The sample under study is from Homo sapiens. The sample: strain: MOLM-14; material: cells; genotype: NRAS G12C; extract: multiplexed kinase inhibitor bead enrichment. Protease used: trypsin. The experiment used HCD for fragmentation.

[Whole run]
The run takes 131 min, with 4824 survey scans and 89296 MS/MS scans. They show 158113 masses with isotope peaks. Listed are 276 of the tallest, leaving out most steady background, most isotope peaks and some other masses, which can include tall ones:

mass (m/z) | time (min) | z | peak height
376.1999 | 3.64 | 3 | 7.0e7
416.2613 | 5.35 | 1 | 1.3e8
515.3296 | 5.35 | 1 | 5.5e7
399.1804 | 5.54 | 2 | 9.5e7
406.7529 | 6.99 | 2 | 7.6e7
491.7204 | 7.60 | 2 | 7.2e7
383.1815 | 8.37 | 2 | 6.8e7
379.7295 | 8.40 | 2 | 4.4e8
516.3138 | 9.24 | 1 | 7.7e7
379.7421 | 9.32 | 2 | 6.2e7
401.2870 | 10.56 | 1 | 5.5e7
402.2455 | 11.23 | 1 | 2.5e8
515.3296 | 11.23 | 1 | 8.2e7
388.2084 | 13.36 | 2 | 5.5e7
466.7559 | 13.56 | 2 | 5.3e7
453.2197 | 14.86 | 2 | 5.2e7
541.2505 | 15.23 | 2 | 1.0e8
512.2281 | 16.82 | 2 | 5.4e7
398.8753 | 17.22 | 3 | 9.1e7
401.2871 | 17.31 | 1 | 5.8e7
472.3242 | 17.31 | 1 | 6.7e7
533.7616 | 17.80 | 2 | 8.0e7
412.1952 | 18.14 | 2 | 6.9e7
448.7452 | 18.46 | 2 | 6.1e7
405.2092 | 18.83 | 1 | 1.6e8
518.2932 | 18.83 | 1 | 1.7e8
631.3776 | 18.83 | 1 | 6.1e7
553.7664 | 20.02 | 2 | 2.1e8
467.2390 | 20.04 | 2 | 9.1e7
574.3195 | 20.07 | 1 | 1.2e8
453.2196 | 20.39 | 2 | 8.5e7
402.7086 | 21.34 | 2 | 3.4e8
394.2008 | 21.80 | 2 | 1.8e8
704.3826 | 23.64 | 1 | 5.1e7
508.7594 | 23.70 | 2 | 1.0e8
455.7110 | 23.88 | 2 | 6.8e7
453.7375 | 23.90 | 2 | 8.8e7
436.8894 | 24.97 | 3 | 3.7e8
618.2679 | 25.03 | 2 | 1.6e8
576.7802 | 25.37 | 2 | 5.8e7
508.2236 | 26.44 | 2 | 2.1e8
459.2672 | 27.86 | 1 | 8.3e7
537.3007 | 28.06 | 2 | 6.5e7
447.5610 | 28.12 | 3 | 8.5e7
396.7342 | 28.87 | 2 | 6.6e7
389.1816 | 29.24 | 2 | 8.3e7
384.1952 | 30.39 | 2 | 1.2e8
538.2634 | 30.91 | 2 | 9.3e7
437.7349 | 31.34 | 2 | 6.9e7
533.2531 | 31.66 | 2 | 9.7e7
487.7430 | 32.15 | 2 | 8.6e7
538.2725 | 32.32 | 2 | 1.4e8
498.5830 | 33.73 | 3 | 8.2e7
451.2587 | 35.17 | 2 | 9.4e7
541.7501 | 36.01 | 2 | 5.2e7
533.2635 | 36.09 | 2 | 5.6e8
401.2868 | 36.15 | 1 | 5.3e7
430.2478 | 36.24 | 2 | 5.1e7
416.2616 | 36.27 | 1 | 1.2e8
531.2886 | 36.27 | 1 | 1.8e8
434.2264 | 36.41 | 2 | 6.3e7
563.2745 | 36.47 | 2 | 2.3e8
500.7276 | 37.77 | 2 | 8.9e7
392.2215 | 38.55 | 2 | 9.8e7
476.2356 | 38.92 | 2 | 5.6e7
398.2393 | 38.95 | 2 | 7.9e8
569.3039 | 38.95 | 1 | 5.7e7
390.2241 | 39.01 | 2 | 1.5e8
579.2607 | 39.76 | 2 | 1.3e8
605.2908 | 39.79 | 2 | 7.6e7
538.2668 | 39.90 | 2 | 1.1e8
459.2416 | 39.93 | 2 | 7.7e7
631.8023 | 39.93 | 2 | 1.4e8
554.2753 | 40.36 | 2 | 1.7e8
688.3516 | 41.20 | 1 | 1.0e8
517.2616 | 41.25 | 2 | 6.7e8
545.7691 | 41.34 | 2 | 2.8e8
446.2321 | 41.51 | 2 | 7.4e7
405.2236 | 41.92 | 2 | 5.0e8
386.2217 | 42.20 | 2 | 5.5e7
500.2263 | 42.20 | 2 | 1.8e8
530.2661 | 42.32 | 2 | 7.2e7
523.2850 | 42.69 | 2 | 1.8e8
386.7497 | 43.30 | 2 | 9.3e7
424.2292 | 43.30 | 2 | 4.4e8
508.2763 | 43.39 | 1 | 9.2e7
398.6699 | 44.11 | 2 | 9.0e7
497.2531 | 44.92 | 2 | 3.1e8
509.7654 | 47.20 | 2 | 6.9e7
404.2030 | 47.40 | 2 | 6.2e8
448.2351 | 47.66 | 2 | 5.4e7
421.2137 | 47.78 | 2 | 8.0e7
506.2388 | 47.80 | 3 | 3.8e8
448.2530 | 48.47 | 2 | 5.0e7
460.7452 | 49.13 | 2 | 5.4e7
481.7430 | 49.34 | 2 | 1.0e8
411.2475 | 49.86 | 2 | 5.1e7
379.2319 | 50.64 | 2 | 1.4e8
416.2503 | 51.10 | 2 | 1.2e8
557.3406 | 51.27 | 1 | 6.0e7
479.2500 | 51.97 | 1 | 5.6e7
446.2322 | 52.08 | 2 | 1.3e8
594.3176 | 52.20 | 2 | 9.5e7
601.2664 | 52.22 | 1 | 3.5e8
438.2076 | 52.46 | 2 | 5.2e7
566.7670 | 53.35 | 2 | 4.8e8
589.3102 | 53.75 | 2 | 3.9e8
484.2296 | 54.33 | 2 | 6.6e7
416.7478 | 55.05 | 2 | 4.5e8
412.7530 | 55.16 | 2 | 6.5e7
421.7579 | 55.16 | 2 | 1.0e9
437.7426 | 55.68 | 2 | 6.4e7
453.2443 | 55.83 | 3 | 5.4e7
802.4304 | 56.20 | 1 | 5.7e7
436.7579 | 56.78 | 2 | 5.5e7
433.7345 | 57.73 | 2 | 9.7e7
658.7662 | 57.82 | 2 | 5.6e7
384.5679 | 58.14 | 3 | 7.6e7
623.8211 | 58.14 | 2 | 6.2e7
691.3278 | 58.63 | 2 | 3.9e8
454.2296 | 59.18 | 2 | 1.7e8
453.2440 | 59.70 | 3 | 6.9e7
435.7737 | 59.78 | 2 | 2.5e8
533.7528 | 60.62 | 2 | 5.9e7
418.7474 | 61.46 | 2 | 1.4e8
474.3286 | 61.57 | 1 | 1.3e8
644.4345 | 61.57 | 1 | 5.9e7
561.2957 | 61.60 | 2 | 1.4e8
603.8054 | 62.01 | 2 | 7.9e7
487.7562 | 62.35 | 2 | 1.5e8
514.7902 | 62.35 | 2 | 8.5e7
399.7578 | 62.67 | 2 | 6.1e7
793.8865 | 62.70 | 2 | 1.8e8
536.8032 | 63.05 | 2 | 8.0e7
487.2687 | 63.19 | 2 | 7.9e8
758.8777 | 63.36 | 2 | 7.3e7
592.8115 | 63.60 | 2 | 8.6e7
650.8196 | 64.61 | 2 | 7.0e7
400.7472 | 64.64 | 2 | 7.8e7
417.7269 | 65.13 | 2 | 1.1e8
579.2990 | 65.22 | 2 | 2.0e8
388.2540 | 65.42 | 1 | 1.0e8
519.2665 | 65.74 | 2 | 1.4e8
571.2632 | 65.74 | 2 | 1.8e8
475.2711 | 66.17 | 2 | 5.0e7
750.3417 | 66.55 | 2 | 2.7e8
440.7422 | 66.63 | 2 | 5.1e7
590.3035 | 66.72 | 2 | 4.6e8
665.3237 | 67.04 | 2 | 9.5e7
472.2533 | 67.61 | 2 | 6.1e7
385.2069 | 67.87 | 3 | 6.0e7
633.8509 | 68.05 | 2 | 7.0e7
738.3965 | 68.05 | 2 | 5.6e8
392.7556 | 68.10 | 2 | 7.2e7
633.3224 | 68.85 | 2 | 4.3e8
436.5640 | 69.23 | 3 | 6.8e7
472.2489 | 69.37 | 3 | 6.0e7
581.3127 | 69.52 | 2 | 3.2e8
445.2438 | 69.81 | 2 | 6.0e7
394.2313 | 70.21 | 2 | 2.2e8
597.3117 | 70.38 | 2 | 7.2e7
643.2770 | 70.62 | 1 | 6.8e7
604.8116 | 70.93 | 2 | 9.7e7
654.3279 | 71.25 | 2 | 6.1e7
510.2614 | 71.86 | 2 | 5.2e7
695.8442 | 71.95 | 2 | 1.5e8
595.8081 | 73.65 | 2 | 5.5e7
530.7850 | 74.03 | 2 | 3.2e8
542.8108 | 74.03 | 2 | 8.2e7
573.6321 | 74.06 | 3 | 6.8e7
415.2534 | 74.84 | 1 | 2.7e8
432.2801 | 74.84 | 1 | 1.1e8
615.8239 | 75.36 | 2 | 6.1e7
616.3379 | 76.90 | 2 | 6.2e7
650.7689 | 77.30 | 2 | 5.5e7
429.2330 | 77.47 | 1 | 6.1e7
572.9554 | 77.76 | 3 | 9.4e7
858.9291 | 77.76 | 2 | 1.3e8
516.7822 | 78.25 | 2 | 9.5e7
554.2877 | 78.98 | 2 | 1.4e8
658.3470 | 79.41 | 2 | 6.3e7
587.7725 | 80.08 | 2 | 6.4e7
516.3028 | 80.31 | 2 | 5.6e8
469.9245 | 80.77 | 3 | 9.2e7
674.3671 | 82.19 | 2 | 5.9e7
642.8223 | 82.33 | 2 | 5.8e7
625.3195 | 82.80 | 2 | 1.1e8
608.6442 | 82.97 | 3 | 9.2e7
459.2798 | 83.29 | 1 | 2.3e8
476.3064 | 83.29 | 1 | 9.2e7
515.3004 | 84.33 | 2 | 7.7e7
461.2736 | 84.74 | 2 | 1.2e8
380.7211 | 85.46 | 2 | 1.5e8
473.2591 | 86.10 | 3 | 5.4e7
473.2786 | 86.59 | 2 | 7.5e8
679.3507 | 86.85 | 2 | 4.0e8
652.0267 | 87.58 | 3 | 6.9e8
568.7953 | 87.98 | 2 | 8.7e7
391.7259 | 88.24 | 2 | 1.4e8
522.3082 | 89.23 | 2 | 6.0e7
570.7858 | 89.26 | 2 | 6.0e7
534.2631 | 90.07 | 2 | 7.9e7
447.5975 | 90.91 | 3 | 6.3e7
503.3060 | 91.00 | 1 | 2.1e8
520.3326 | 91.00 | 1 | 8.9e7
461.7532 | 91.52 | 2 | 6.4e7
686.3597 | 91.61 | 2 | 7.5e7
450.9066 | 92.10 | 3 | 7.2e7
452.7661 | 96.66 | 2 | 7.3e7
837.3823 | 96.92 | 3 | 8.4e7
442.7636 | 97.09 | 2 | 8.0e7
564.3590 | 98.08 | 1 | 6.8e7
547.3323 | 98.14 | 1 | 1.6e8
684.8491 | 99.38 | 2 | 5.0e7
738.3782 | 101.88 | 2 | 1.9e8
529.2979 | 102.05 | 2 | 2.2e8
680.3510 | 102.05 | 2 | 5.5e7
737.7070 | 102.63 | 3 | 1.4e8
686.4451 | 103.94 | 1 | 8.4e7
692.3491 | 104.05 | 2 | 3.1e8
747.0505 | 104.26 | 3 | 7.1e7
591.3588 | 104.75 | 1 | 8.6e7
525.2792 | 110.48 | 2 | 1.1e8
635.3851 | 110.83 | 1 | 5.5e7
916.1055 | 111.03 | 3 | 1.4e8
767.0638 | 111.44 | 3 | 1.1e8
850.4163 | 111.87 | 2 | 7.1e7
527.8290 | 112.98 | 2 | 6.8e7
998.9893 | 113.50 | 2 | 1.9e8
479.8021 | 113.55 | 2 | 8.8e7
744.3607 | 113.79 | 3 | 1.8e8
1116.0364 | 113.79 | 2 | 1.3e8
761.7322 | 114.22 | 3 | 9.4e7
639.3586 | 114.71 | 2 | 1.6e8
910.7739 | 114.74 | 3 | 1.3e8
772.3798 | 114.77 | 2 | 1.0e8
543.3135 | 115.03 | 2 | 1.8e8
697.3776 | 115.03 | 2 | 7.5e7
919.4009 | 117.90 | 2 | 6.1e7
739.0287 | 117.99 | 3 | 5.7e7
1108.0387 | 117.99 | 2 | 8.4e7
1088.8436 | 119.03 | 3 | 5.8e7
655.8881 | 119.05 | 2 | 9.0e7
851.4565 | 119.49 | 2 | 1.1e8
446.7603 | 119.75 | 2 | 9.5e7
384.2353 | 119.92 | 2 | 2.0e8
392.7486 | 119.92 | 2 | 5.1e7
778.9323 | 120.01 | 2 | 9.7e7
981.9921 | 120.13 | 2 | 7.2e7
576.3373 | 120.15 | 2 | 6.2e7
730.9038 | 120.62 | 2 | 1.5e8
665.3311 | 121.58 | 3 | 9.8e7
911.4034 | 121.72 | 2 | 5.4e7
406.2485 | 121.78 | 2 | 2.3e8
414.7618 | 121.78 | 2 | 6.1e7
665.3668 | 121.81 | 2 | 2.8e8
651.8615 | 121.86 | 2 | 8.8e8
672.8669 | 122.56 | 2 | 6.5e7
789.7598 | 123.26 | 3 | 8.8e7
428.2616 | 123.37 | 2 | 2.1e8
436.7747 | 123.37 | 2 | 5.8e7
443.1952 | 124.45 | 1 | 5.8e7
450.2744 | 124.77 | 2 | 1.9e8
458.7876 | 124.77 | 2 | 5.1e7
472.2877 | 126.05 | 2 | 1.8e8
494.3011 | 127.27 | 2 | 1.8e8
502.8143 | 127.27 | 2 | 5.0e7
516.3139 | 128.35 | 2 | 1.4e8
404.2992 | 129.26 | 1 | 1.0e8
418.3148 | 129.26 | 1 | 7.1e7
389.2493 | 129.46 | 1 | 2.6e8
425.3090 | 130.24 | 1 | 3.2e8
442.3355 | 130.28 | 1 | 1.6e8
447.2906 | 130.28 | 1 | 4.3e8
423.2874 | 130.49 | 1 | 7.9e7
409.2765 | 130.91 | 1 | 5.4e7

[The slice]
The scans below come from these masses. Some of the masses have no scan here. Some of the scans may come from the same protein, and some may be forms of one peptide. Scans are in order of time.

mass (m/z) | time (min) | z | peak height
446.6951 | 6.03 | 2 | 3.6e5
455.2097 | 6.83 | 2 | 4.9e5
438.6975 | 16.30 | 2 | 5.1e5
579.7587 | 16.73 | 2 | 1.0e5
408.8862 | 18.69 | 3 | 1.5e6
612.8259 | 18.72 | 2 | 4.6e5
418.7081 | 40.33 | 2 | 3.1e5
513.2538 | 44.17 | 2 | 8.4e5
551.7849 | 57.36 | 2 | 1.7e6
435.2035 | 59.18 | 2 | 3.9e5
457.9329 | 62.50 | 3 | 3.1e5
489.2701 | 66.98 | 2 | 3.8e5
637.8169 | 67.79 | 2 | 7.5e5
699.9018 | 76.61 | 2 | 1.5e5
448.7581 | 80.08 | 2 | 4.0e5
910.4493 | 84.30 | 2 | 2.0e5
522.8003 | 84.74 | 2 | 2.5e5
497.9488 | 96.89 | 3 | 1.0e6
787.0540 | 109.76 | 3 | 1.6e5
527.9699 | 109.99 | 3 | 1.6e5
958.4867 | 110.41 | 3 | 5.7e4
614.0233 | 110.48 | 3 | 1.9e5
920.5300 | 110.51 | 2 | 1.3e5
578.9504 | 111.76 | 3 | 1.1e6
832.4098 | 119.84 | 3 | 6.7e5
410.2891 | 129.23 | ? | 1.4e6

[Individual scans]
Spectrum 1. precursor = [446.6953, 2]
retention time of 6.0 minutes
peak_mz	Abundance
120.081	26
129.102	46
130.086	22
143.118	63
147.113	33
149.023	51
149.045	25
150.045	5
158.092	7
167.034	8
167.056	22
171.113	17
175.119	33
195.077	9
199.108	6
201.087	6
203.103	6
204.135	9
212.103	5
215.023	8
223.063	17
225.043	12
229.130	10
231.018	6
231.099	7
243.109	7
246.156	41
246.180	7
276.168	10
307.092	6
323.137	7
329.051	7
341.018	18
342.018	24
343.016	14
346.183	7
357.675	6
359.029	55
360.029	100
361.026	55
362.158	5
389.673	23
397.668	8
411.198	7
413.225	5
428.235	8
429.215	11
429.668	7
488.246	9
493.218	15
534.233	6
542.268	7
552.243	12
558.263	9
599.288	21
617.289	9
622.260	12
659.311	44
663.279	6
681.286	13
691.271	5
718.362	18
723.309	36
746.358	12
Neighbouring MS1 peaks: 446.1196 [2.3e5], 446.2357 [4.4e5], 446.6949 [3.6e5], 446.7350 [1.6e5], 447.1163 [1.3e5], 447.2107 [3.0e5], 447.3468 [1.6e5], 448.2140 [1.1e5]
Peak annotations: y_1 +R (175.119) | y_2 +T (276.168) | y_4 +EM(ox) (552.243) | y_5 +E (681.286) | y_6^2+ +P (389.673) | b_2 +NP (212.103) | y_1-NH3 (158.092) | y_4-CH4SO (488.246) | y_4-H2O (534.233) | y_5-CH4SO (617.289) | y_5-H2O (663.279) | y_6-CH4SO^2+ (357.675) | b_2-NH3 (195.077) | b_3-H2O (323.137)
Candidate: NPEEM(ox)TR (good, 90%)
Protein: Tubulin-specific chaperone D (TBCD, Q9BTW9)
Probably mixed in: AVTEM(ox)NGR/2 at m/z 447.21, with b_2 (171.113) | y_3 (346.183) | y_4 (493.218) | y_5 (622.260) | y_6 (723.309)

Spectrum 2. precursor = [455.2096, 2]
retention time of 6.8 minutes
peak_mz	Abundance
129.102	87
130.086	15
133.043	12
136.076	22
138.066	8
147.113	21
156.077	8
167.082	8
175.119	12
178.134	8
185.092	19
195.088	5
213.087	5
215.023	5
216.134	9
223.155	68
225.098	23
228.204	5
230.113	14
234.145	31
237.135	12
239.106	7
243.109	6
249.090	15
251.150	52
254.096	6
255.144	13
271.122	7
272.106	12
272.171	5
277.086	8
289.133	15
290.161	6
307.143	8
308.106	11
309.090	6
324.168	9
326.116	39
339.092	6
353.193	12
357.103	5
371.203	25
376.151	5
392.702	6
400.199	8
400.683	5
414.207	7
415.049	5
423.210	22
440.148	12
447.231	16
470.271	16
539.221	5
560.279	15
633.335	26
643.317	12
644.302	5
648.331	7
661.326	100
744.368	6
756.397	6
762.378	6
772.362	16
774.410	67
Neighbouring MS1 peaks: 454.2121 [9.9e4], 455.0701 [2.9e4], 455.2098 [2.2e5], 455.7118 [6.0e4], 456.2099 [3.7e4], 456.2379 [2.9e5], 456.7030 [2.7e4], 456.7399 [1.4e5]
Peak annotations: y_1 +K (147.113) | y_2 +S (234.145) | y_3 +H (371.203) | y_4 +V (470.271) | y_5 +Y (633.335) | y_6 +E (762.378) | b_2 +M(ox)E (277.086) | b_3 +Y (440.148) | b_4 +V (539.221) | y_1-H2O (129.102) | y_1-NH3 (130.086) | y_2-H2O (216.134) | y_3-H2O (353.193) | y_6-H2O (744.368) | b_2-CH4SO (213.087) | b_3-CH4SO (376.151) | a_2 (249.090) | parent-CH4SO^2+ (423.210) | int. VHS (324.168) | int. YVH (400.199) | imm Y (136.076)
Candidate: M(ox)EYVHSK (firm, 99%)
Protein: Casein kinase I isoform gamma-1 (CSNK1G1, Q9HCP0) (or a close relative)

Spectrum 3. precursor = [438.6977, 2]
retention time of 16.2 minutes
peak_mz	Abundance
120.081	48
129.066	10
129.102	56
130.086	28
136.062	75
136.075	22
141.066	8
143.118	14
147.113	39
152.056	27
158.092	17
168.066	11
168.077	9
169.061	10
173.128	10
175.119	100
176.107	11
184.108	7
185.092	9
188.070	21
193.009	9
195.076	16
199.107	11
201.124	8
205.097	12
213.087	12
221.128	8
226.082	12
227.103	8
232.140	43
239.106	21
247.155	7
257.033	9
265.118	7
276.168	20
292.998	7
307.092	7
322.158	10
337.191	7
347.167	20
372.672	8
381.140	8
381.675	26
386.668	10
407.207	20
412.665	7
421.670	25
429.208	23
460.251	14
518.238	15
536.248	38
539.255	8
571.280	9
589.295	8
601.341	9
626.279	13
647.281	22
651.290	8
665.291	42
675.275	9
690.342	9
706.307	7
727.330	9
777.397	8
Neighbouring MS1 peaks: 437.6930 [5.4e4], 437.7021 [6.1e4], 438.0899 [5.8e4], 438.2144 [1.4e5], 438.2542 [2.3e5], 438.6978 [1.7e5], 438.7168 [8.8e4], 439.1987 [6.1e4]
Compared with scan 1, the neutral mass is about 16.00 Da lighter. The peaks in common include that scan's y_1 and y_2. Shifted by that mass, divided by the ion's charge: that scan's y_4 to 536.248, y_5 to 665.291, y_6^2+ to 381.675.
Peak annotations: y_1 +R (175.119) | y_2 +T (276.168) | y_3 +M (407.207) | y_4 +E (536.248) | y_5 +E (665.291) | y_6^2+ +P (381.675) | y_1-NH3 (158.092) | y_4-H2O (518.238) | y_5-H2O (647.281) | y_6-H2O^2+ (372.672) | b_2-NH3 (195.076) | a_2 (184.108)
Candidate: NPEEMTR (firm, 99%)
Protein: Tubulin-specific chaperone D (TBCD, Q9BTW9)
Probably mixed in: QGTEIDGR/2 at m/z 438.21, with y_2 (232.140) | y_3 (347.167) | y_4 (460.251) | y_5 (589.295) | y_6 (690.342)

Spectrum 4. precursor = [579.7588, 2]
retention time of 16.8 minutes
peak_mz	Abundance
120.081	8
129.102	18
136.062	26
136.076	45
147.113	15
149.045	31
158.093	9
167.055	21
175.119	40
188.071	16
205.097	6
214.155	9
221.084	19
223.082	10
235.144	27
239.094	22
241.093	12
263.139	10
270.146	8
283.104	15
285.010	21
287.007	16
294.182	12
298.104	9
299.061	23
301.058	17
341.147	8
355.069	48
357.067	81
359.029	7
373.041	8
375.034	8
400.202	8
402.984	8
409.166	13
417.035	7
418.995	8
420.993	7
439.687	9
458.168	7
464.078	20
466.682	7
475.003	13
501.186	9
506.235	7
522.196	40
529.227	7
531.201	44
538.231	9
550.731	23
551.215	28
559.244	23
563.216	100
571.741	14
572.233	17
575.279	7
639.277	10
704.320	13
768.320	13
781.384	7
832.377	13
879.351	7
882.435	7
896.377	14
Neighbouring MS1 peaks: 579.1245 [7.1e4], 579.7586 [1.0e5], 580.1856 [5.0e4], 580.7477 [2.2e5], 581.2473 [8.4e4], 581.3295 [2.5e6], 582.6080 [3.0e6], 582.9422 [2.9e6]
Peak annotations: y_1 +R (175.119) | y_4 +SEM(ox) (538.231) | y_5 +T (639.277) | y_6 +E (768.320) | y_7 +Q (896.377) | b_2 +VY (263.139) | y_1-NH3 (158.093) | y_5-CH4SO (575.279) | y_6-CH4SO (704.320) | y_7-CH4SO (832.377) | y_7-NH3 (879.351) | y_7-H2O^2+ (439.687) | a_2 (235.144) | imm Y (136.076)
Candidate: VYQETSEM(ox)R (firm, 99%)
Protein: Myeloid leukemia factor 2 (MLF2, Q15773)

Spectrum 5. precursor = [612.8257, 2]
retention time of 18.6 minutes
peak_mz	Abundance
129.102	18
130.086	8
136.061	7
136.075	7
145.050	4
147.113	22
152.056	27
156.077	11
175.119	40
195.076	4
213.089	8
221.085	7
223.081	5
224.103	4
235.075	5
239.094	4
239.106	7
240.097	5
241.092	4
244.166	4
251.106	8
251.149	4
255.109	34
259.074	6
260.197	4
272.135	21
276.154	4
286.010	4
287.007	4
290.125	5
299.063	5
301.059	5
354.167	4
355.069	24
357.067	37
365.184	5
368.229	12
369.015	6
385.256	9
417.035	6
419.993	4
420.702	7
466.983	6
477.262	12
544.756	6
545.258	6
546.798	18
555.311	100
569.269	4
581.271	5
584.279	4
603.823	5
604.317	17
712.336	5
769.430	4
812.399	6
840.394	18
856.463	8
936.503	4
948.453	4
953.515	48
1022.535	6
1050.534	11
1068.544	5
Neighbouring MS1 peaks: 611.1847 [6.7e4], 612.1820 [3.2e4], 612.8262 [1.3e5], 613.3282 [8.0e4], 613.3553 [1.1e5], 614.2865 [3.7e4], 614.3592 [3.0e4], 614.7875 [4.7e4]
Peak annotations: y_1 +R (175.119) | y_3 +PL (385.256) | y_6 +QQQ (769.430) | y_7 +S (856.463) | y_8 +P (953.515) | y_8^2+ (477.262) | y_9^2+ +R (555.311) | b_2 +DR (272.135) | b_5 +PSQ (584.279) | b_6 +Q (712.336) | b_7 +Q (840.394) | b_7^2+ (420.702) | b_9 +PL (1050.534) | y_3-NH3 (368.229) | y_9-NH3^2+ (546.798) | b_2-NH3 (255.109) | a_7 (812.399) | a_9 (1022.535) | parent-H2O^2+ (603.823) | parent-NH3^2+ (604.317) | int. PSQQQ (569.269)
Candidate: DRPSQQQPLR (firm, 99%)
Protein: Casein kinase I isoform gamma-1 (CSNK1G1, Q9HCP0)

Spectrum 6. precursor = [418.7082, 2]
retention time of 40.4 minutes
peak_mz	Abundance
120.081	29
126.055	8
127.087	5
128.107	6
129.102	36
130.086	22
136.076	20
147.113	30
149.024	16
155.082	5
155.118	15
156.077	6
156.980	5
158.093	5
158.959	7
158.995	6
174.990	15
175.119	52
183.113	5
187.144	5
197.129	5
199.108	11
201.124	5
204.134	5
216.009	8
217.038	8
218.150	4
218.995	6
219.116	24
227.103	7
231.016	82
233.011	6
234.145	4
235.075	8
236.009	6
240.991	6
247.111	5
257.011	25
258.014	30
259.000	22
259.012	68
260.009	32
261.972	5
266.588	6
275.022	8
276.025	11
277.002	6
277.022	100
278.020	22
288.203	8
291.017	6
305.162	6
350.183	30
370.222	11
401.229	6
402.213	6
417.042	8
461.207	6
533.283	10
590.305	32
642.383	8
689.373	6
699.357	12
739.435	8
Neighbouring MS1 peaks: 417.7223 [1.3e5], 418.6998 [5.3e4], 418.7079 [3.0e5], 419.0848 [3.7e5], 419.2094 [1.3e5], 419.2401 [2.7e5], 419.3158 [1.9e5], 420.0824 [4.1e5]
Peak annotations: y_1 +R (175.119) | y_4 +PNF (533.283) | y_5 +G (590.305) | y_6 +V (689.373) | b_2 +M(ox)V (247.111) | y_1-NH3 (158.093) | y_2-NH3 (305.162) | b_2-CH4SO (183.113) | a_2 (219.116) | imm F (120.081)
Candidate: M(ox)VGPNFR (fair, 75%)
Protein: Casein kinase I isoform gamma-1 (CSNK1G1, Q9HCP0) (or a close relative), if the peptide is right

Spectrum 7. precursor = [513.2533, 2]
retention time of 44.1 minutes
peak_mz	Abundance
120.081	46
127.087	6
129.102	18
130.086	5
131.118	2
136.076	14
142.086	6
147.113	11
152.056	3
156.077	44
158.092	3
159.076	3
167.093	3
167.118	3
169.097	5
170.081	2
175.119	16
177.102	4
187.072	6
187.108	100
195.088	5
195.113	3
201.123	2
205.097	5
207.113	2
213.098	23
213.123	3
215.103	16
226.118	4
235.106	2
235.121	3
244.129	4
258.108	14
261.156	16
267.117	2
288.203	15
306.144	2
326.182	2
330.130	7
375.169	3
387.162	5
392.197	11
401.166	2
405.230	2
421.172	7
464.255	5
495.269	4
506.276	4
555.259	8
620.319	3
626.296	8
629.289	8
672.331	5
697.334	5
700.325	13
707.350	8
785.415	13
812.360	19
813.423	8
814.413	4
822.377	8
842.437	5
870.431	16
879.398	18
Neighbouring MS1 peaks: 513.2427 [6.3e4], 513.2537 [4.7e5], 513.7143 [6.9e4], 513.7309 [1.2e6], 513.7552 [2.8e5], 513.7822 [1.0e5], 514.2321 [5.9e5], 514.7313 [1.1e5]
Peak annotations: y_1 +H (156.077) | y_2 +G (213.098) | y_3 +L (326.182) | b_3 +RDD (387.162) | b_5 +LE (629.289) | b_6 +A (700.325) | b_8 +LG (870.431) | y_2-H2O (195.088) | b_5-H2O^2+ (306.144) | a_6 (672.331) | a_8 (842.437)
Candidate: RDDLEALGH (firm, 99%)
Protein: Casein kinase I isoform gamma-1 (CSNK1G1, Q9HCP0) (or a close relative)

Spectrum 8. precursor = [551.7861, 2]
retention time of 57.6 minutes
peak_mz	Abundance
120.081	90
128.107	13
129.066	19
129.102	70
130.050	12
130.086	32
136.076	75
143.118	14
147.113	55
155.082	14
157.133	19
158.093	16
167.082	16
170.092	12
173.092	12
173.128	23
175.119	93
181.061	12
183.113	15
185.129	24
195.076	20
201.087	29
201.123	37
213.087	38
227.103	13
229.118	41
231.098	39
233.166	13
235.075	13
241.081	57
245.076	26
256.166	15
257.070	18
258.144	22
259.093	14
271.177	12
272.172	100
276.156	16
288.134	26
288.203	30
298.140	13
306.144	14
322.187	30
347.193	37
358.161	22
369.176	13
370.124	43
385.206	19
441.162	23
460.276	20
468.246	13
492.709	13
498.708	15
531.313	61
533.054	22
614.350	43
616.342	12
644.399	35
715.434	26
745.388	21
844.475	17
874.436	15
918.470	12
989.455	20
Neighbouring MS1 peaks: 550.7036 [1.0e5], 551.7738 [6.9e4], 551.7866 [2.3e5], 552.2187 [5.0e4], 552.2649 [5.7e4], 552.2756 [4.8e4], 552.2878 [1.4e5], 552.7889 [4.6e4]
Peak annotations: y_1 +K (147.113) | y_2 +E (276.156) | y_3 +A (347.193) | y_4 +L (460.276) | y_5 +A (531.313) | y_6 +I (644.399) | y_7 +A (715.434) | y_8 +E (844.475) | b_2 +EE (259.093) | y_1-H2O (129.102) | y_1-NH3 (130.086) | y_2-H2O (258.144) | b_2-H2O (241.081) | b_3-H2O (370.124) | b_4-H2O (441.162) | a_2 (231.098) | int. AIA (256.166) | int. EAIA (385.206)
Candidate: EEEAIALAEK (firm, 99%)
Protein: Ras-related protein Rab-27A (RAB27A, P51159)

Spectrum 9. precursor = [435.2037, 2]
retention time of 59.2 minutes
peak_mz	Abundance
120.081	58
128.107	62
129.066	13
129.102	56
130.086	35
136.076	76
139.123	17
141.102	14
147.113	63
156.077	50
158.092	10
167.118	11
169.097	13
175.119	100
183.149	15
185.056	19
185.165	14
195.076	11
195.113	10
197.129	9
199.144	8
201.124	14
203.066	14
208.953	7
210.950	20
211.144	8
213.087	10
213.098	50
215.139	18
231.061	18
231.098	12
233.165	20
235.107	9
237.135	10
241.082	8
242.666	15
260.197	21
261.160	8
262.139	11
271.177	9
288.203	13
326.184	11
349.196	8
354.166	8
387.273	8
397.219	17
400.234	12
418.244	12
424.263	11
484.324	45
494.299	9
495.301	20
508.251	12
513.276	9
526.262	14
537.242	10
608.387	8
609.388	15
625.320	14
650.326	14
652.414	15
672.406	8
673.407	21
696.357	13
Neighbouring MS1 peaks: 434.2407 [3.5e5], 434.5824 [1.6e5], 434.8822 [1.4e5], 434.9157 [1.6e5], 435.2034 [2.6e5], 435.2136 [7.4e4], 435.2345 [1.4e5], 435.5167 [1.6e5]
Compared with scan 7, this peptide measures about 156.10 Da lighter. Recurring here: that scan's y_1, y_2 and y_3. Shifted by that mass: that scan's b_3 to 231.061 (b_2 here).
Peak annotations: y_1 +H (156.077) | y_2 +G (213.098) | y_3 +L (326.184) | y_4 +A (397.219) | y_5 +E (526.262) | b_2 +DD (231.061) | y_5-H2O (508.251) | a_2 (203.066)
Candidate: DDLEALGH (good, 90%)
Protein: Casein kinase I isoform gamma-1 (CSNK1G1, Q9HCP0) (or a close relative)

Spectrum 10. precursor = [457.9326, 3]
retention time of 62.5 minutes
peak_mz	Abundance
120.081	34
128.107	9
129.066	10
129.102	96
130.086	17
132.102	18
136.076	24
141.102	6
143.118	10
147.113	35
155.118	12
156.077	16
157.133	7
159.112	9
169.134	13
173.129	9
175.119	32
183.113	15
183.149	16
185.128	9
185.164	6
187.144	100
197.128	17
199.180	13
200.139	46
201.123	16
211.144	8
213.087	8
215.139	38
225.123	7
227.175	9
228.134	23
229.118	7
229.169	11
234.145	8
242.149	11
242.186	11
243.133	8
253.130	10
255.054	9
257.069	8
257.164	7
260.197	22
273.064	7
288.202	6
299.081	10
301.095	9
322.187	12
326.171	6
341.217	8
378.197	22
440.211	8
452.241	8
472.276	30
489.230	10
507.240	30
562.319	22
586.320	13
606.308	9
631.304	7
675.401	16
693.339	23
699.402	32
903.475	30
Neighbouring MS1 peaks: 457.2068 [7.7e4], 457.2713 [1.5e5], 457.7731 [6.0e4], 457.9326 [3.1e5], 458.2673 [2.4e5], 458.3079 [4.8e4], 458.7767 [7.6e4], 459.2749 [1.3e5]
Peak annotations: y_1 +K (147.113) | y_2 +S (234.145) | y_4 +GS (378.197) | y_5 +E (507.240) | y_6 +V (606.308) | y_7 +S (693.339) | y_9 +PI (903.475) | y_9^2+ (452.241) | b_2 +NL (228.134) | b_3 +L (341.217) | y_1-H2O (129.102) | y_1-NH3 (130.086) | y_5-H2O (489.230) | a_2 (200.139)
Candidate: NLLKPISVEGSSK (firm, 99%)
Protein: Calcyclin-binding protein (CACYBP, Q9HB71)

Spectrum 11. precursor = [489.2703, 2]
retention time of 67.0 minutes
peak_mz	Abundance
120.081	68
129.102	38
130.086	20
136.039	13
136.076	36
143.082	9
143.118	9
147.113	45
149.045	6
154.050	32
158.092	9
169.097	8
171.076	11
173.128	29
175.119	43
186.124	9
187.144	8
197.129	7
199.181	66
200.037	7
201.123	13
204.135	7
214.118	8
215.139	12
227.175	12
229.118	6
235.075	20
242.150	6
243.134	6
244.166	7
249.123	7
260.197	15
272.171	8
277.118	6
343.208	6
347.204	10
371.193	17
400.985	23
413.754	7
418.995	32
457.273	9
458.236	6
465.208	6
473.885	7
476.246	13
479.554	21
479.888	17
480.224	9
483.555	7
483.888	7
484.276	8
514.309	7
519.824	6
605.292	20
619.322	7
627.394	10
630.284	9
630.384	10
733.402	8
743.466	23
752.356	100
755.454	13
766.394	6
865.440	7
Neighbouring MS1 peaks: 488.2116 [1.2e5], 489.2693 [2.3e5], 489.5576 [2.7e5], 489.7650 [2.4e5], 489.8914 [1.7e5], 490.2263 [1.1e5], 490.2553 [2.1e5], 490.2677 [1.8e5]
Peak annotations: y_1 +K (147.113) | y_2 +I (260.197) | y_5 +EQL (630.384) | y_6 +I (743.466) | b_2 +SM(ox) (235.075) | y_1-H2O (129.102) | y_1-NH3 (130.086) | b_2-CH4SO (171.076) | parent-CH4SO^2+ (457.273)
Candidate: SM(ox)IEQLIK (good, 90%)
Protein: Proteasome adapter and scaffold protein ECM29 (ECPAS, Q5VYK3)

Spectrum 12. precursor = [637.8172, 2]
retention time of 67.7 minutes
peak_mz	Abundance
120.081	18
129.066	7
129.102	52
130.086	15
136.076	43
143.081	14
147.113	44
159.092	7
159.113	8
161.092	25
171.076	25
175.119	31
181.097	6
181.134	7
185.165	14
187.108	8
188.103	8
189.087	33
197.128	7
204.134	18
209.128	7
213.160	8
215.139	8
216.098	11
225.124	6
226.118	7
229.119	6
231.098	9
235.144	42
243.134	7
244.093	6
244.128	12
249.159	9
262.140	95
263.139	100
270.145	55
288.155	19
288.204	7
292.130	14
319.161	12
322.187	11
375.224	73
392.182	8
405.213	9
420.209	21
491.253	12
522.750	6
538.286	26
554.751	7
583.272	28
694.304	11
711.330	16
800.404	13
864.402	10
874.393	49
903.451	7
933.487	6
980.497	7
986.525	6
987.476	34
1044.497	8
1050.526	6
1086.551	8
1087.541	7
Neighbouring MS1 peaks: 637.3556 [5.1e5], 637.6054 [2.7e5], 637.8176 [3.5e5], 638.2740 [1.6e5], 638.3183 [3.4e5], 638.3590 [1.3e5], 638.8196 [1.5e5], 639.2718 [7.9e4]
Peak annotations: y_1 +K (147.113) | y_2 +G (204.134) | y_3 +D (319.161) | y_4 +T (420.209) | y_5 +Y (583.272) | y_6 +Q (711.330) | y_7 +Y (874.393) | y_8 +L (987.476) | y_9 +V (1086.551) | b_2 +TS (189.087) | b_3 +V (288.155) | y_1-H2O (129.102) | y_1-NH3 (130.086) | y_2-NH3 (187.108) | y_6-NH3 (694.304) | b_2-H2O (171.076) | b_3-H2O (270.145) | a_2 (161.092) | int. LYQ (405.213) | imm Y (136.076)
Candidate: TSVLYQYTDGK (firm, 99%)
Protein: Ras-related protein Rab-27A (RAB27A, P51159)

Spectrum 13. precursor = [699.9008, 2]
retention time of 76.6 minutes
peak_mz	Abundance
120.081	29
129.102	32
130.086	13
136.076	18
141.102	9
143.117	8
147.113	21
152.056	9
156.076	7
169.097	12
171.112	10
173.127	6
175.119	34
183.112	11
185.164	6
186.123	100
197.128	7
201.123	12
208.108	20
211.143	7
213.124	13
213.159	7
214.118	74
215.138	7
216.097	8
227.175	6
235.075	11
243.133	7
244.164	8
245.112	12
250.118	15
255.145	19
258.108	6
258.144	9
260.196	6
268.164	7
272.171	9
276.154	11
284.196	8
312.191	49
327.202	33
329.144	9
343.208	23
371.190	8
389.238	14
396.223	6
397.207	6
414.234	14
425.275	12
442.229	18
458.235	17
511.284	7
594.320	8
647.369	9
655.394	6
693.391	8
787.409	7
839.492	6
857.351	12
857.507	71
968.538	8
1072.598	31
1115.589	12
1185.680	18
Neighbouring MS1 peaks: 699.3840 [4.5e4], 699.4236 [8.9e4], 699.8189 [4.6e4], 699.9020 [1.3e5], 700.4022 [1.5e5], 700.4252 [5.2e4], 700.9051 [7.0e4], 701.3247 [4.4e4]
Peak annotations: y_1 +K (147.113) | y_6 (647.369) | y_8 +PL (857.507) | y_10 +SQ (1072.598) | y_11 +L (1185.680) | b_2 +NV (214.118) | b_3 +L (327.202) | b_4 +S (414.234) | y_1-H2O (129.102) | y_1-NH3 (130.086) | y_8-H2O (839.492) | y_9-NH3 (968.538) | b_4-H2O (396.223) | b_4-NH3 (397.207) | a_2 (186.123) | int. PLT (312.191) | int. PLTQA (511.284)
Candidate: NVLSQPLTQATVK (firm, 99%)
Protein: Dolichyl-diphosphooligosaccharide--protein glycosyltransferase subunit 2 (RPN2, P04844)

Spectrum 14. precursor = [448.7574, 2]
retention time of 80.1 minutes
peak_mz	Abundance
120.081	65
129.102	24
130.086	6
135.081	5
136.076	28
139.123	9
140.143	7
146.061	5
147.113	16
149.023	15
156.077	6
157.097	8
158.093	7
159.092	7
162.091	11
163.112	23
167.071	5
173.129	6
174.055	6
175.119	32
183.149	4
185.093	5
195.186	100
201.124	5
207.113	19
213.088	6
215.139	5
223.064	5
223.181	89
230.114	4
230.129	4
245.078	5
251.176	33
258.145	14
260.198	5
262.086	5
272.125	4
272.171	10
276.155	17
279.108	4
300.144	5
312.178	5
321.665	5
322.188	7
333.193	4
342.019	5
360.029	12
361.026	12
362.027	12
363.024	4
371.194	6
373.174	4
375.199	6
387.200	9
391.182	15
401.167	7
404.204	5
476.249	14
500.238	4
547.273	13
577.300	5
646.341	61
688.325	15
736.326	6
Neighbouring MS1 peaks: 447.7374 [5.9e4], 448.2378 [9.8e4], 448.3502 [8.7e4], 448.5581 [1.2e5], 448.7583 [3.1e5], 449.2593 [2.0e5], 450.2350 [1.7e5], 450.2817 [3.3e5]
Peak annotations: none
Candidate: no reliable match

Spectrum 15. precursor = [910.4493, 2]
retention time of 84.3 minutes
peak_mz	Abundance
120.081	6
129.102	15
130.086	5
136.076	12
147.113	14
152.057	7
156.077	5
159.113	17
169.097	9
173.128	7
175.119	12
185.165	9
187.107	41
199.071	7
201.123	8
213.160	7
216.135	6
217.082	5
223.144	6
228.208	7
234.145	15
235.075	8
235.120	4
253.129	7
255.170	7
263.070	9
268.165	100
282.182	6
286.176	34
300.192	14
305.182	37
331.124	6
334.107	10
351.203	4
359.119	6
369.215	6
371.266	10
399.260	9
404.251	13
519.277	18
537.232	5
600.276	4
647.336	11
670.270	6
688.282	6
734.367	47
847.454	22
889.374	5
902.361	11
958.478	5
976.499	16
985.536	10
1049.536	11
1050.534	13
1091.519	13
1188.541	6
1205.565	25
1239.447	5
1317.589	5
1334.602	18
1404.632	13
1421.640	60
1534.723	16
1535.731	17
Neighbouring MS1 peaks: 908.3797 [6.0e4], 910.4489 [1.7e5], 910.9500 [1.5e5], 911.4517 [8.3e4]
Peak annotations: y_1 +K (147.113) | y_2 +S (234.145) | y_3 +A (305.182) | y_4 +V (404.251) | y_5 +D (519.277) | y_6 +Q (647.336) | y_7 +S (734.367) | y_8 +L (847.454) | y_9 +E (976.499) | y_10 +D (1091.519) | y_11 +N (1205.565) | y_12 +E (1334.602) | y_13 +S (1421.640) | y_14 +L (1534.723) | b_2 +VS (187.107) | b_3 +V (286.176) | b_4 +L (399.260) | y_1-H2O (129.102) | y_1-NH3 (130.086) | y_2-H2O (216.135) | y_9-H2O (958.478) | y_11-NH3 (1188.541) | y_12-NH3 (1317.589) | b_2-H2O (169.097) | b_3-H2O (268.165) | a_2 (159.113) | a_4 (371.266) | int. LS-CO (173.128) | int. VL-CO (185.165) | int. SE-H2O (199.071) | int. LS (201.123) | int. VL (213.160) | int. SE (217.082) | int. SVL-H2O (282.182) | int. SVL (300.192) | int. SEN (331.124) | int. END (359.119) | y_14 isotope (1535.731)
Candidate: VSVLSENDELSQDVASK (firm, 99%)
Protein: Proteasome adapter and scaffold protein ECM29 (ECPAS, Q5VYK3)

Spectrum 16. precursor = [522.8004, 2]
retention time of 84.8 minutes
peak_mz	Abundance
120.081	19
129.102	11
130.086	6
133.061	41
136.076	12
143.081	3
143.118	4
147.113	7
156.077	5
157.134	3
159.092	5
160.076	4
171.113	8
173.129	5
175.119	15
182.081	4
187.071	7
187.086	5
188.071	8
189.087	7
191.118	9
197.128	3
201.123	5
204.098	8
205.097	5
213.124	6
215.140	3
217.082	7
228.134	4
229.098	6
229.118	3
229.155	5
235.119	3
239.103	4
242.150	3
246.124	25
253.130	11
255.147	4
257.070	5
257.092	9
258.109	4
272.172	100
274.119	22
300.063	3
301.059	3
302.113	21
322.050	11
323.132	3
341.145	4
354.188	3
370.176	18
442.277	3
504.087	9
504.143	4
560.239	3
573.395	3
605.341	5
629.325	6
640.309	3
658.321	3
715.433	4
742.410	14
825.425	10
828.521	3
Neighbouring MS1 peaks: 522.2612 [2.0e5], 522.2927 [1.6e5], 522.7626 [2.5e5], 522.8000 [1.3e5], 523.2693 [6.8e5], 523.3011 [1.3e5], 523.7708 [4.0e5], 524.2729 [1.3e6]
Peak annotations: y_1 +K (147.113) | y_6 (715.433) | y_7 +I (828.521) | b_2 +SE (217.082) | y_1-H2O (129.102) | y_1-NH3 (130.086) | a_2 (189.087)
Candidate: SEIDLVQIK (speculative, 20%) / SELNLLVEK (speculative, 20%)
The fragments do not clearly separate these candidates.
Protein: Annexin A7 (ANXA7, P20073), if the peptide is right

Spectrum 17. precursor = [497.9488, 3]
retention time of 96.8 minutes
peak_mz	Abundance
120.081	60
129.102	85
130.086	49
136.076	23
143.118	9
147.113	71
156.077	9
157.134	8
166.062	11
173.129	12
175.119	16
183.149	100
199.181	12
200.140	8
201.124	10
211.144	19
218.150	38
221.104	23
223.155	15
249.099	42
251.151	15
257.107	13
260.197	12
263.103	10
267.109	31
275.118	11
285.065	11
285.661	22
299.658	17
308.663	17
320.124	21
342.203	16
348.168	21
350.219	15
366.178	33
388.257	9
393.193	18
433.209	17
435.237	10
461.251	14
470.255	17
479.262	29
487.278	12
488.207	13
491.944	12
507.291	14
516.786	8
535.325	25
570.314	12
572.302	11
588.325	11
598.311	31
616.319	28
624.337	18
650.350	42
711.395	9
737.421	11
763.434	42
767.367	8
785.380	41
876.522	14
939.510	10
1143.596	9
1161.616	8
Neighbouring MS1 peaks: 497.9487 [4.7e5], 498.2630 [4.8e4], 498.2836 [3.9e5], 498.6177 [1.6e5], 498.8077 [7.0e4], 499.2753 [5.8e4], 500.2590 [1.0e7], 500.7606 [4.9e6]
Peak annotations: y_1 +K (147.113) | y_2 +A (218.150) | y_4 +GL (388.257) | y_5 +F (535.325) | y_6 +D (650.350) | y_7 +I (763.434) | y_8 +I (876.522) | y_9^2+ +H (507.291) | b_2 +EH (267.109) | b_3 +V (366.178) | b_4 +I (479.262) | b_5 +H (616.319) | b_5^2+ (308.663) | b_10 (1161.616) | y_1-H2O (129.102) | y_1-NH3 (130.086) | y_2-H2O (200.140) | y_2-NH3 (201.124) | b_2-H2O (249.099) | b_3-H2O (348.168) | b_4-H2O (461.251) | b_5-H2O (598.311) | b_5-H2O^2+ (299.658) | b_6-H2O (711.395) | b_8-H2O (939.510) | b_8-H2O^2+ (470.255) | b_10-H2O (1143.596) | b_10-H2O^2+ (572.302) | a_5 (588.325) | parent-H2O^3+ (491.944) | int. IH-CO (223.155) | int. IH (251.151) | int. DF (263.103) | int. DFG (320.124) | int. IID (342.203) | int. HVI (350.219) | int. IDFG (433.209) | int. HVIH (487.278) | imm F (120.081)
Candidate: EHVIHIIDFGLAK (firm, 99%)
Protein: Casein kinase I isoform gamma-1 (CSNK1G1, Q9HCP0)

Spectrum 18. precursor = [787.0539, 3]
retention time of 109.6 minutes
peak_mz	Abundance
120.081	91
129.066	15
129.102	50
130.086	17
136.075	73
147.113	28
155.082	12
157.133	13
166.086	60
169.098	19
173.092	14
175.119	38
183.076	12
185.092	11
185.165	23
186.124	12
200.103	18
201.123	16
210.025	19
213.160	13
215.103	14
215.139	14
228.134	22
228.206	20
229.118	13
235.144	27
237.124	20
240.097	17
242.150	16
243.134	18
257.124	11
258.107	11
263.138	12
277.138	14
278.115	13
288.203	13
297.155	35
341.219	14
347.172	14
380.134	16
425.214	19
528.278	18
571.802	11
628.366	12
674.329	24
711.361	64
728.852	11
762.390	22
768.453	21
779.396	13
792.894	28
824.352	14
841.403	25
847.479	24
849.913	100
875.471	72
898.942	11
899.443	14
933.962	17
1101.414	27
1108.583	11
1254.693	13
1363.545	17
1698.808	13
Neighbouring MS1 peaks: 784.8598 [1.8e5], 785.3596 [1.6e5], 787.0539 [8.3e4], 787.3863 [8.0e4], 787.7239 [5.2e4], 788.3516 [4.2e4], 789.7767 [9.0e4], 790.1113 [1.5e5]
Peak annotations: y_1 +F (166.086) | y_2 +A (237.124) | b_2 +LE (243.134) | b_4 +ER (528.278) | b_6 +PH (762.390) | b_7 +L (875.471) | b_12^2+ (711.361) | b_13^2+ +Y (792.894) | b_14 +N (1698.808) | b_14^2+ (849.913) | b_16^2+ +PA (933.962) | y_3-H2O (347.172) | b_10-H2O^2+ (571.802) | b_14-NH3^2+ (841.403) | a_2 (215.139) | a_7 (847.479) | int. PA (169.098) | int. PS (185.092) | int. AQ (200.103) | int. QQ (257.124) | int. NY (278.115) | int. PAQ (297.155) | int. PAQQ (425.214) | imm F (120.081) | imm Y (136.075)
Candidate: LEERPHLPSTFNYNPAQQAF (firm, 99%)
Protein: CCR4-NOT transcription complex subunit 2 (CNOT2, Q9NZN8)

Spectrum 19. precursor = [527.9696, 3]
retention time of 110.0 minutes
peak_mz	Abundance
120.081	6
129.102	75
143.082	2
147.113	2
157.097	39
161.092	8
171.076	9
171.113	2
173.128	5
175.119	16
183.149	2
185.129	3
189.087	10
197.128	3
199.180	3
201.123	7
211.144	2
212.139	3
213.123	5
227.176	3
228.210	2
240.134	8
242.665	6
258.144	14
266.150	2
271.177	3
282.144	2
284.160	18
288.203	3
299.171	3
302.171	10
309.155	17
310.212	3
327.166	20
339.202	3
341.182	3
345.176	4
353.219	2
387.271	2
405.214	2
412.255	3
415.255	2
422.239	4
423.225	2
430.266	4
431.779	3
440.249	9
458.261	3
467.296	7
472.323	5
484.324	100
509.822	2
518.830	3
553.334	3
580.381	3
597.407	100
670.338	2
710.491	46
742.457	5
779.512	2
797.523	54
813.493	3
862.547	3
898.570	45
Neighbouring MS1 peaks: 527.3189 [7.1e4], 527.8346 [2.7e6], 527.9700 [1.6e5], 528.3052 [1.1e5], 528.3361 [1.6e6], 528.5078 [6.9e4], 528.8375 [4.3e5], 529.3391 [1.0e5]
Peak annotations: none
Candidate: unidentified
Some peaks fit a peptide that may have been co-isolated: GVTSILPVLR/2 at m/z 527.83, with b_2 (157.097) | y_1 (175.119) | b_3 (258.144) | y_2 (288.203) | b_4 (345.176) | y_3 (387.271) | b_5 (458.261) | y_4 (484.324) | y_5 (597.407) | y_6 (710.491) | y_7 (797.523) | y_8 (898.570)

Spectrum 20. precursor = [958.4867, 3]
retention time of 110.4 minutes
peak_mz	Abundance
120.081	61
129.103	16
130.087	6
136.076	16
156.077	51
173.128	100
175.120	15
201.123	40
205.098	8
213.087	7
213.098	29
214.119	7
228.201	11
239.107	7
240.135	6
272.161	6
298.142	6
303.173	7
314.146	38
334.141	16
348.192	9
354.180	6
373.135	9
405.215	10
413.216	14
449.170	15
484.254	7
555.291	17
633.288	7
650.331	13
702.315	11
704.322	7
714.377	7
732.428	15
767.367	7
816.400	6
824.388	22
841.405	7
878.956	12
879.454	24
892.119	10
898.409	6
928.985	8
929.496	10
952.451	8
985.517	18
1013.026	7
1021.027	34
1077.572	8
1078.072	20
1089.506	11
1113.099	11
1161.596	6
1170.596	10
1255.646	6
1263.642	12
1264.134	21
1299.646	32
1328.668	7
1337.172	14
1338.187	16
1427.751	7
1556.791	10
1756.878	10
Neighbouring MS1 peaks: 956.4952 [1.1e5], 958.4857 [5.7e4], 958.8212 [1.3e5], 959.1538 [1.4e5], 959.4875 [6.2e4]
Peak annotations: none
Candidate: unassigned

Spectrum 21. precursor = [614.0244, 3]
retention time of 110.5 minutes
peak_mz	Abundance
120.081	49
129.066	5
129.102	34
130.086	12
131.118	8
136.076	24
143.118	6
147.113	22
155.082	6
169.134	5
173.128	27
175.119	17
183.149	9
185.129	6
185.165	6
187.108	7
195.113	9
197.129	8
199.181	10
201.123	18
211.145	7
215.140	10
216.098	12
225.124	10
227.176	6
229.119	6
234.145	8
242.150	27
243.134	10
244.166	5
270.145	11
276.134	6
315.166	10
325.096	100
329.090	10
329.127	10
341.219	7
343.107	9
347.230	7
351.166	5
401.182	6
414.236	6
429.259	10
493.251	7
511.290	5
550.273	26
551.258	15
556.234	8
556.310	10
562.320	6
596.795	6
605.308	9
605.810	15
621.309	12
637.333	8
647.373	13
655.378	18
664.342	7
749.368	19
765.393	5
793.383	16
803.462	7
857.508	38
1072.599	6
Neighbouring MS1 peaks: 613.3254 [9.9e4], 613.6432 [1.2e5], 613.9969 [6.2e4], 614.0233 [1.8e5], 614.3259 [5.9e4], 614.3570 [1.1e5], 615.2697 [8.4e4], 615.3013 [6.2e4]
Relative to scan 13, this peptide measures about 441.26 Da heavier. Recurring here: that scan's y_1, y_6, y_8 and y_10. Moved by the same mass: scan 13's b_2 to 655.378 (b_6 here).
Peak annotations: y_1 +K (147.113) | y_3 +TV (347.230) | y_6 +TQA (647.373) | y_8 +PL (857.508) | y_8^2+ (429.259) | y_10 +SQ (1072.599) | b_2 +LQ (242.150) | b_3 +V (341.219) | b_5 +TN (556.310) | b_6 +V (655.378) | y_1-H2O (129.102) | y_1-NH3 (130.086) | y_4-NH3^2+ (201.123) | b_2-NH3 (225.124) | int. VTN (315.166) | int. VTNV (414.236) | int. PLTQA (511.290)
Candidate: LQVTNVLSQPLTQATVK (firm, 99%)
Protein: Dolichyl-diphosphooligosaccharide--protein glycosyltransferase subunit 2 (RPN2, P04844)

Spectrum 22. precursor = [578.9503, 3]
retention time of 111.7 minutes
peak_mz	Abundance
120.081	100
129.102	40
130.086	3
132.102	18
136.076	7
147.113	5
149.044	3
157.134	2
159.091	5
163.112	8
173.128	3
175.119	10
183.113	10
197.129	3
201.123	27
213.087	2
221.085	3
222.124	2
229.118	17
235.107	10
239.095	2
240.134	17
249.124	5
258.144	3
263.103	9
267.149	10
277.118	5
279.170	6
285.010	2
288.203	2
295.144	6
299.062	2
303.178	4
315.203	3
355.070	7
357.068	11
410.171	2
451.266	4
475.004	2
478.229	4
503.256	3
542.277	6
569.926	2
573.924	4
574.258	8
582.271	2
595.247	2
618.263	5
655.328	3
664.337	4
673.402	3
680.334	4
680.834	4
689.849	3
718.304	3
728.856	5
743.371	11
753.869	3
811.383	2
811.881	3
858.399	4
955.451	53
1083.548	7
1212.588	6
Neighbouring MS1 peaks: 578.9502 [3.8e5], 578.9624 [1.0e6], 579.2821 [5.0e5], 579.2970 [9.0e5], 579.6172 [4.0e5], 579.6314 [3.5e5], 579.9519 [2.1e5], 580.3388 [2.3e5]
Peak annotations: y_1 +R (175.119) | y_2 +L (288.203) | y_3 +Y (451.266) | y_5 +YE (743.371) | y_6 +D (858.399) | y_7 +P (955.451) | y_7^2+ (478.229) | y_8 +K (1083.548) | y_8^2+ (542.277) | y_9 +E (1212.588) | y_10^2+ +F (680.334) | y_11^2+ +F (753.869) | y_12^2+ +D (811.383) | b_2 +LD (229.118) | a_2 (201.123) | int. PD (213.087) | int. DF-CO (235.107) | int. EK-H2O (240.134) | int. FE-CO (249.124) | int. EK (258.144) | int. DF (263.103) | int. FF-CO (267.149) | int. FE (277.118) | int. FF (295.144) | int. DFF (410.171) | imm F (120.081) | imm Y (136.076) | y_10^2+ isotope (680.834) | y_12^2+ isotope (811.881)
Candidate: LDFFEKPDYEYLR (firm, 99%)
Protein: Casein kinase I isoform gamma-1 (CSNK1G1, Q9HCP0)

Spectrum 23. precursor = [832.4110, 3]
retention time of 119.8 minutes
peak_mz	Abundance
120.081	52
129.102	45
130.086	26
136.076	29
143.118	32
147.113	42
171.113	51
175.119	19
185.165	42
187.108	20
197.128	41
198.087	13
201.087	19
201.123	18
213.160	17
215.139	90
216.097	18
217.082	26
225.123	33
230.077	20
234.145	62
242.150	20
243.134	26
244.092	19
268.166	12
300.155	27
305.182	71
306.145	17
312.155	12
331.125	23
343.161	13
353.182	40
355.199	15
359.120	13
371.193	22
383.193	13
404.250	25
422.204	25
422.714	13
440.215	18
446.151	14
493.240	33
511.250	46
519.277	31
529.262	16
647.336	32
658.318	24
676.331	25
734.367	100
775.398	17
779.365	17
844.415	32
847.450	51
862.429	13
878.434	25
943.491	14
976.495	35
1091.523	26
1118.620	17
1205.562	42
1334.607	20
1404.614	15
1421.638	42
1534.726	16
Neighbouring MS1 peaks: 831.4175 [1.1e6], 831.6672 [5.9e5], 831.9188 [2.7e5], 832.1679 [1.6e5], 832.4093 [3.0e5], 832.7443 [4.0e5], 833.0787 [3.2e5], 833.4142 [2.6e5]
Relative to scan 15, this peptide measures about 675.33 Da heavier. Recurring here: scan 15's y_7, y_8, y_9, y_10, y_11, y_12, y_13 and y_14. Shifted by that mass: scan 15's b_2 to 862.429 (b_8 here).
Peak annotations: y_1 +K (147.113) | y_2 +S (234.145) | y_3 +A (305.182) | y_4 +V (404.250) | y_5 +D (519.277) | y_6 +Q (647.336) | y_7 +S (734.367) | y_8 +L (847.450) | y_9 +E (976.495) | y_10 +D (1091.523) | y_11 +N (1205.562) | y_12 +E (1334.607) | y_13 +S (1421.638) | y_14 +L (1534.726) | b_2 +EI (243.134) | b_3 +Q (371.193) | b_5 +SA (529.262) | b_6 +F (676.331) | b_7 +V (775.398) | b_8 +S (862.429) | y_1-H2O (129.102) | y_1-NH3 (130.086) | y_13-NH3 (1404.614) | b_2-H2O (225.123) | b_3-H2O (353.182) | b_4-H2O (440.215) | b_5-H2O (511.250) | b_6-H2O (658.318) | b_8-H2O (844.415) | b_9-H2O (943.491) | a_2 (215.139) | int. VA-CO (143.118) | int. VA (171.113) | int. VL-CO (185.165) | int. VS (187.108) | int. QS-H2O (198.087) | int. LS (201.123) | int. VL (213.160) | int. QS (216.097) | int. SE (217.082) | int. ND (230.077) | int. IQ (242.150) | int. EN (244.092) | int. SAF (306.145) | int. SEN (331.125) | int. QDV (343.161) | int. END (359.120) | int. SEND (446.151) | imm F (120.081)
Candidate: EIQSAFVSVLSENDELSQDVASK (firm, 99%)
Protein: Proteasome adapter and scaffold protein ECM29 (ECPAS, Q5VYK3)

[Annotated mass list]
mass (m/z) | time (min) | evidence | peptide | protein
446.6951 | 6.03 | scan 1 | NPEEM(ox)TR | TBCD
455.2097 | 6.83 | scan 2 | M(ox)EYVHSK | CSNK1G1 (or a close relative)
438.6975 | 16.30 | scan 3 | NPEEMTR | TBCD
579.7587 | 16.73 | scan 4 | VYQETSEM(ox)R | MLF2
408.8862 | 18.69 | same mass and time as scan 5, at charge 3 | DRPSQQQPLR | CSNK1G1
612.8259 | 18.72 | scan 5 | DRPSQQQPLR | CSNK1G1
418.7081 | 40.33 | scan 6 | M(ox)VGPNFR (uncertain) | CSNK1G1 (or a close relative), if the peptide is right
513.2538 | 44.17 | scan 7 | RDDLEALGH | CSNK1G1 (or a close relative)
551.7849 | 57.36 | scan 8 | EEEAIALAEK | RAB27A
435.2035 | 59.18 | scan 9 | DDLEALGH | CSNK1G1 (or a close relative)
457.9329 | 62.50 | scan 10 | NLLKPISVEGSSK | CACYBP
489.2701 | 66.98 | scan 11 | SM(ox)IEQLIK | ECPAS
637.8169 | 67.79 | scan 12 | TSVLYQYTDGK | RAB27A
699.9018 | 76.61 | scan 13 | NVLSQPLTQATVK | RPN2
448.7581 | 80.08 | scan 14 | no label | -
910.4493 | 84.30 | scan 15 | VSVLSENDELSQDVASK | ECPAS
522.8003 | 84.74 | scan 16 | SEIDLVQIK (only a guess) | ANXA7, if the peptide is right
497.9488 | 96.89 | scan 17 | EHVIHIIDFGLAK | CSNK1G1
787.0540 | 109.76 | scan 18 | LEERPHLPSTFNYNPAQQAF | CNOT2
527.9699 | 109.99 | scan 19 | no label | -
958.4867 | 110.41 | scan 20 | no label | -
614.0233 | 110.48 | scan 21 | LQVTNVLSQPLTQATVK | RPN2
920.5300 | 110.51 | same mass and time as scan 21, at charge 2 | LQVTNVLSQPLTQATVK | RPN2
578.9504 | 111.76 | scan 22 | LDFFEKPDYEYLR | CSNK1G1
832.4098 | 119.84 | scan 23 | EIQSAFVSVLSENDELSQDVASK | ECPAS
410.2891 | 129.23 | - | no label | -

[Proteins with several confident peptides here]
- Scans 2, 5, 7, 9, 17 and 22: 6 peptides of Casein kinase I isoform gamma-1 (CSNK1G1, Q9HCP0). These scans cover residues 152-158, 180-192, 231-239, 296-308 and 358-367 of its 422 residues. 3 of the peptides could also come from a close relative. Scan 6 may belong here too.
- Scans 8 and 12: 2 peptides of Ras-related protein Rab-27A (RAB27A, P51159). These scans cover residues 23-33 and 145-154 of its 221 residues.
- Scans 11, 15 and 23: 3 peptides of Proteasome adapter and scaffold protein ECM29 (ECPAS, Q5VYK3). These scans cover residues 731-738 and 985-1007 of its 1845 residues.
- Scans 13 and 21: 2 peptides of Dolichyl-diphosphooligosaccharide--protein glycosyltransferase subunit 2 (RPN2, P04844). These scans cover residues 290-306 of its 631 residues.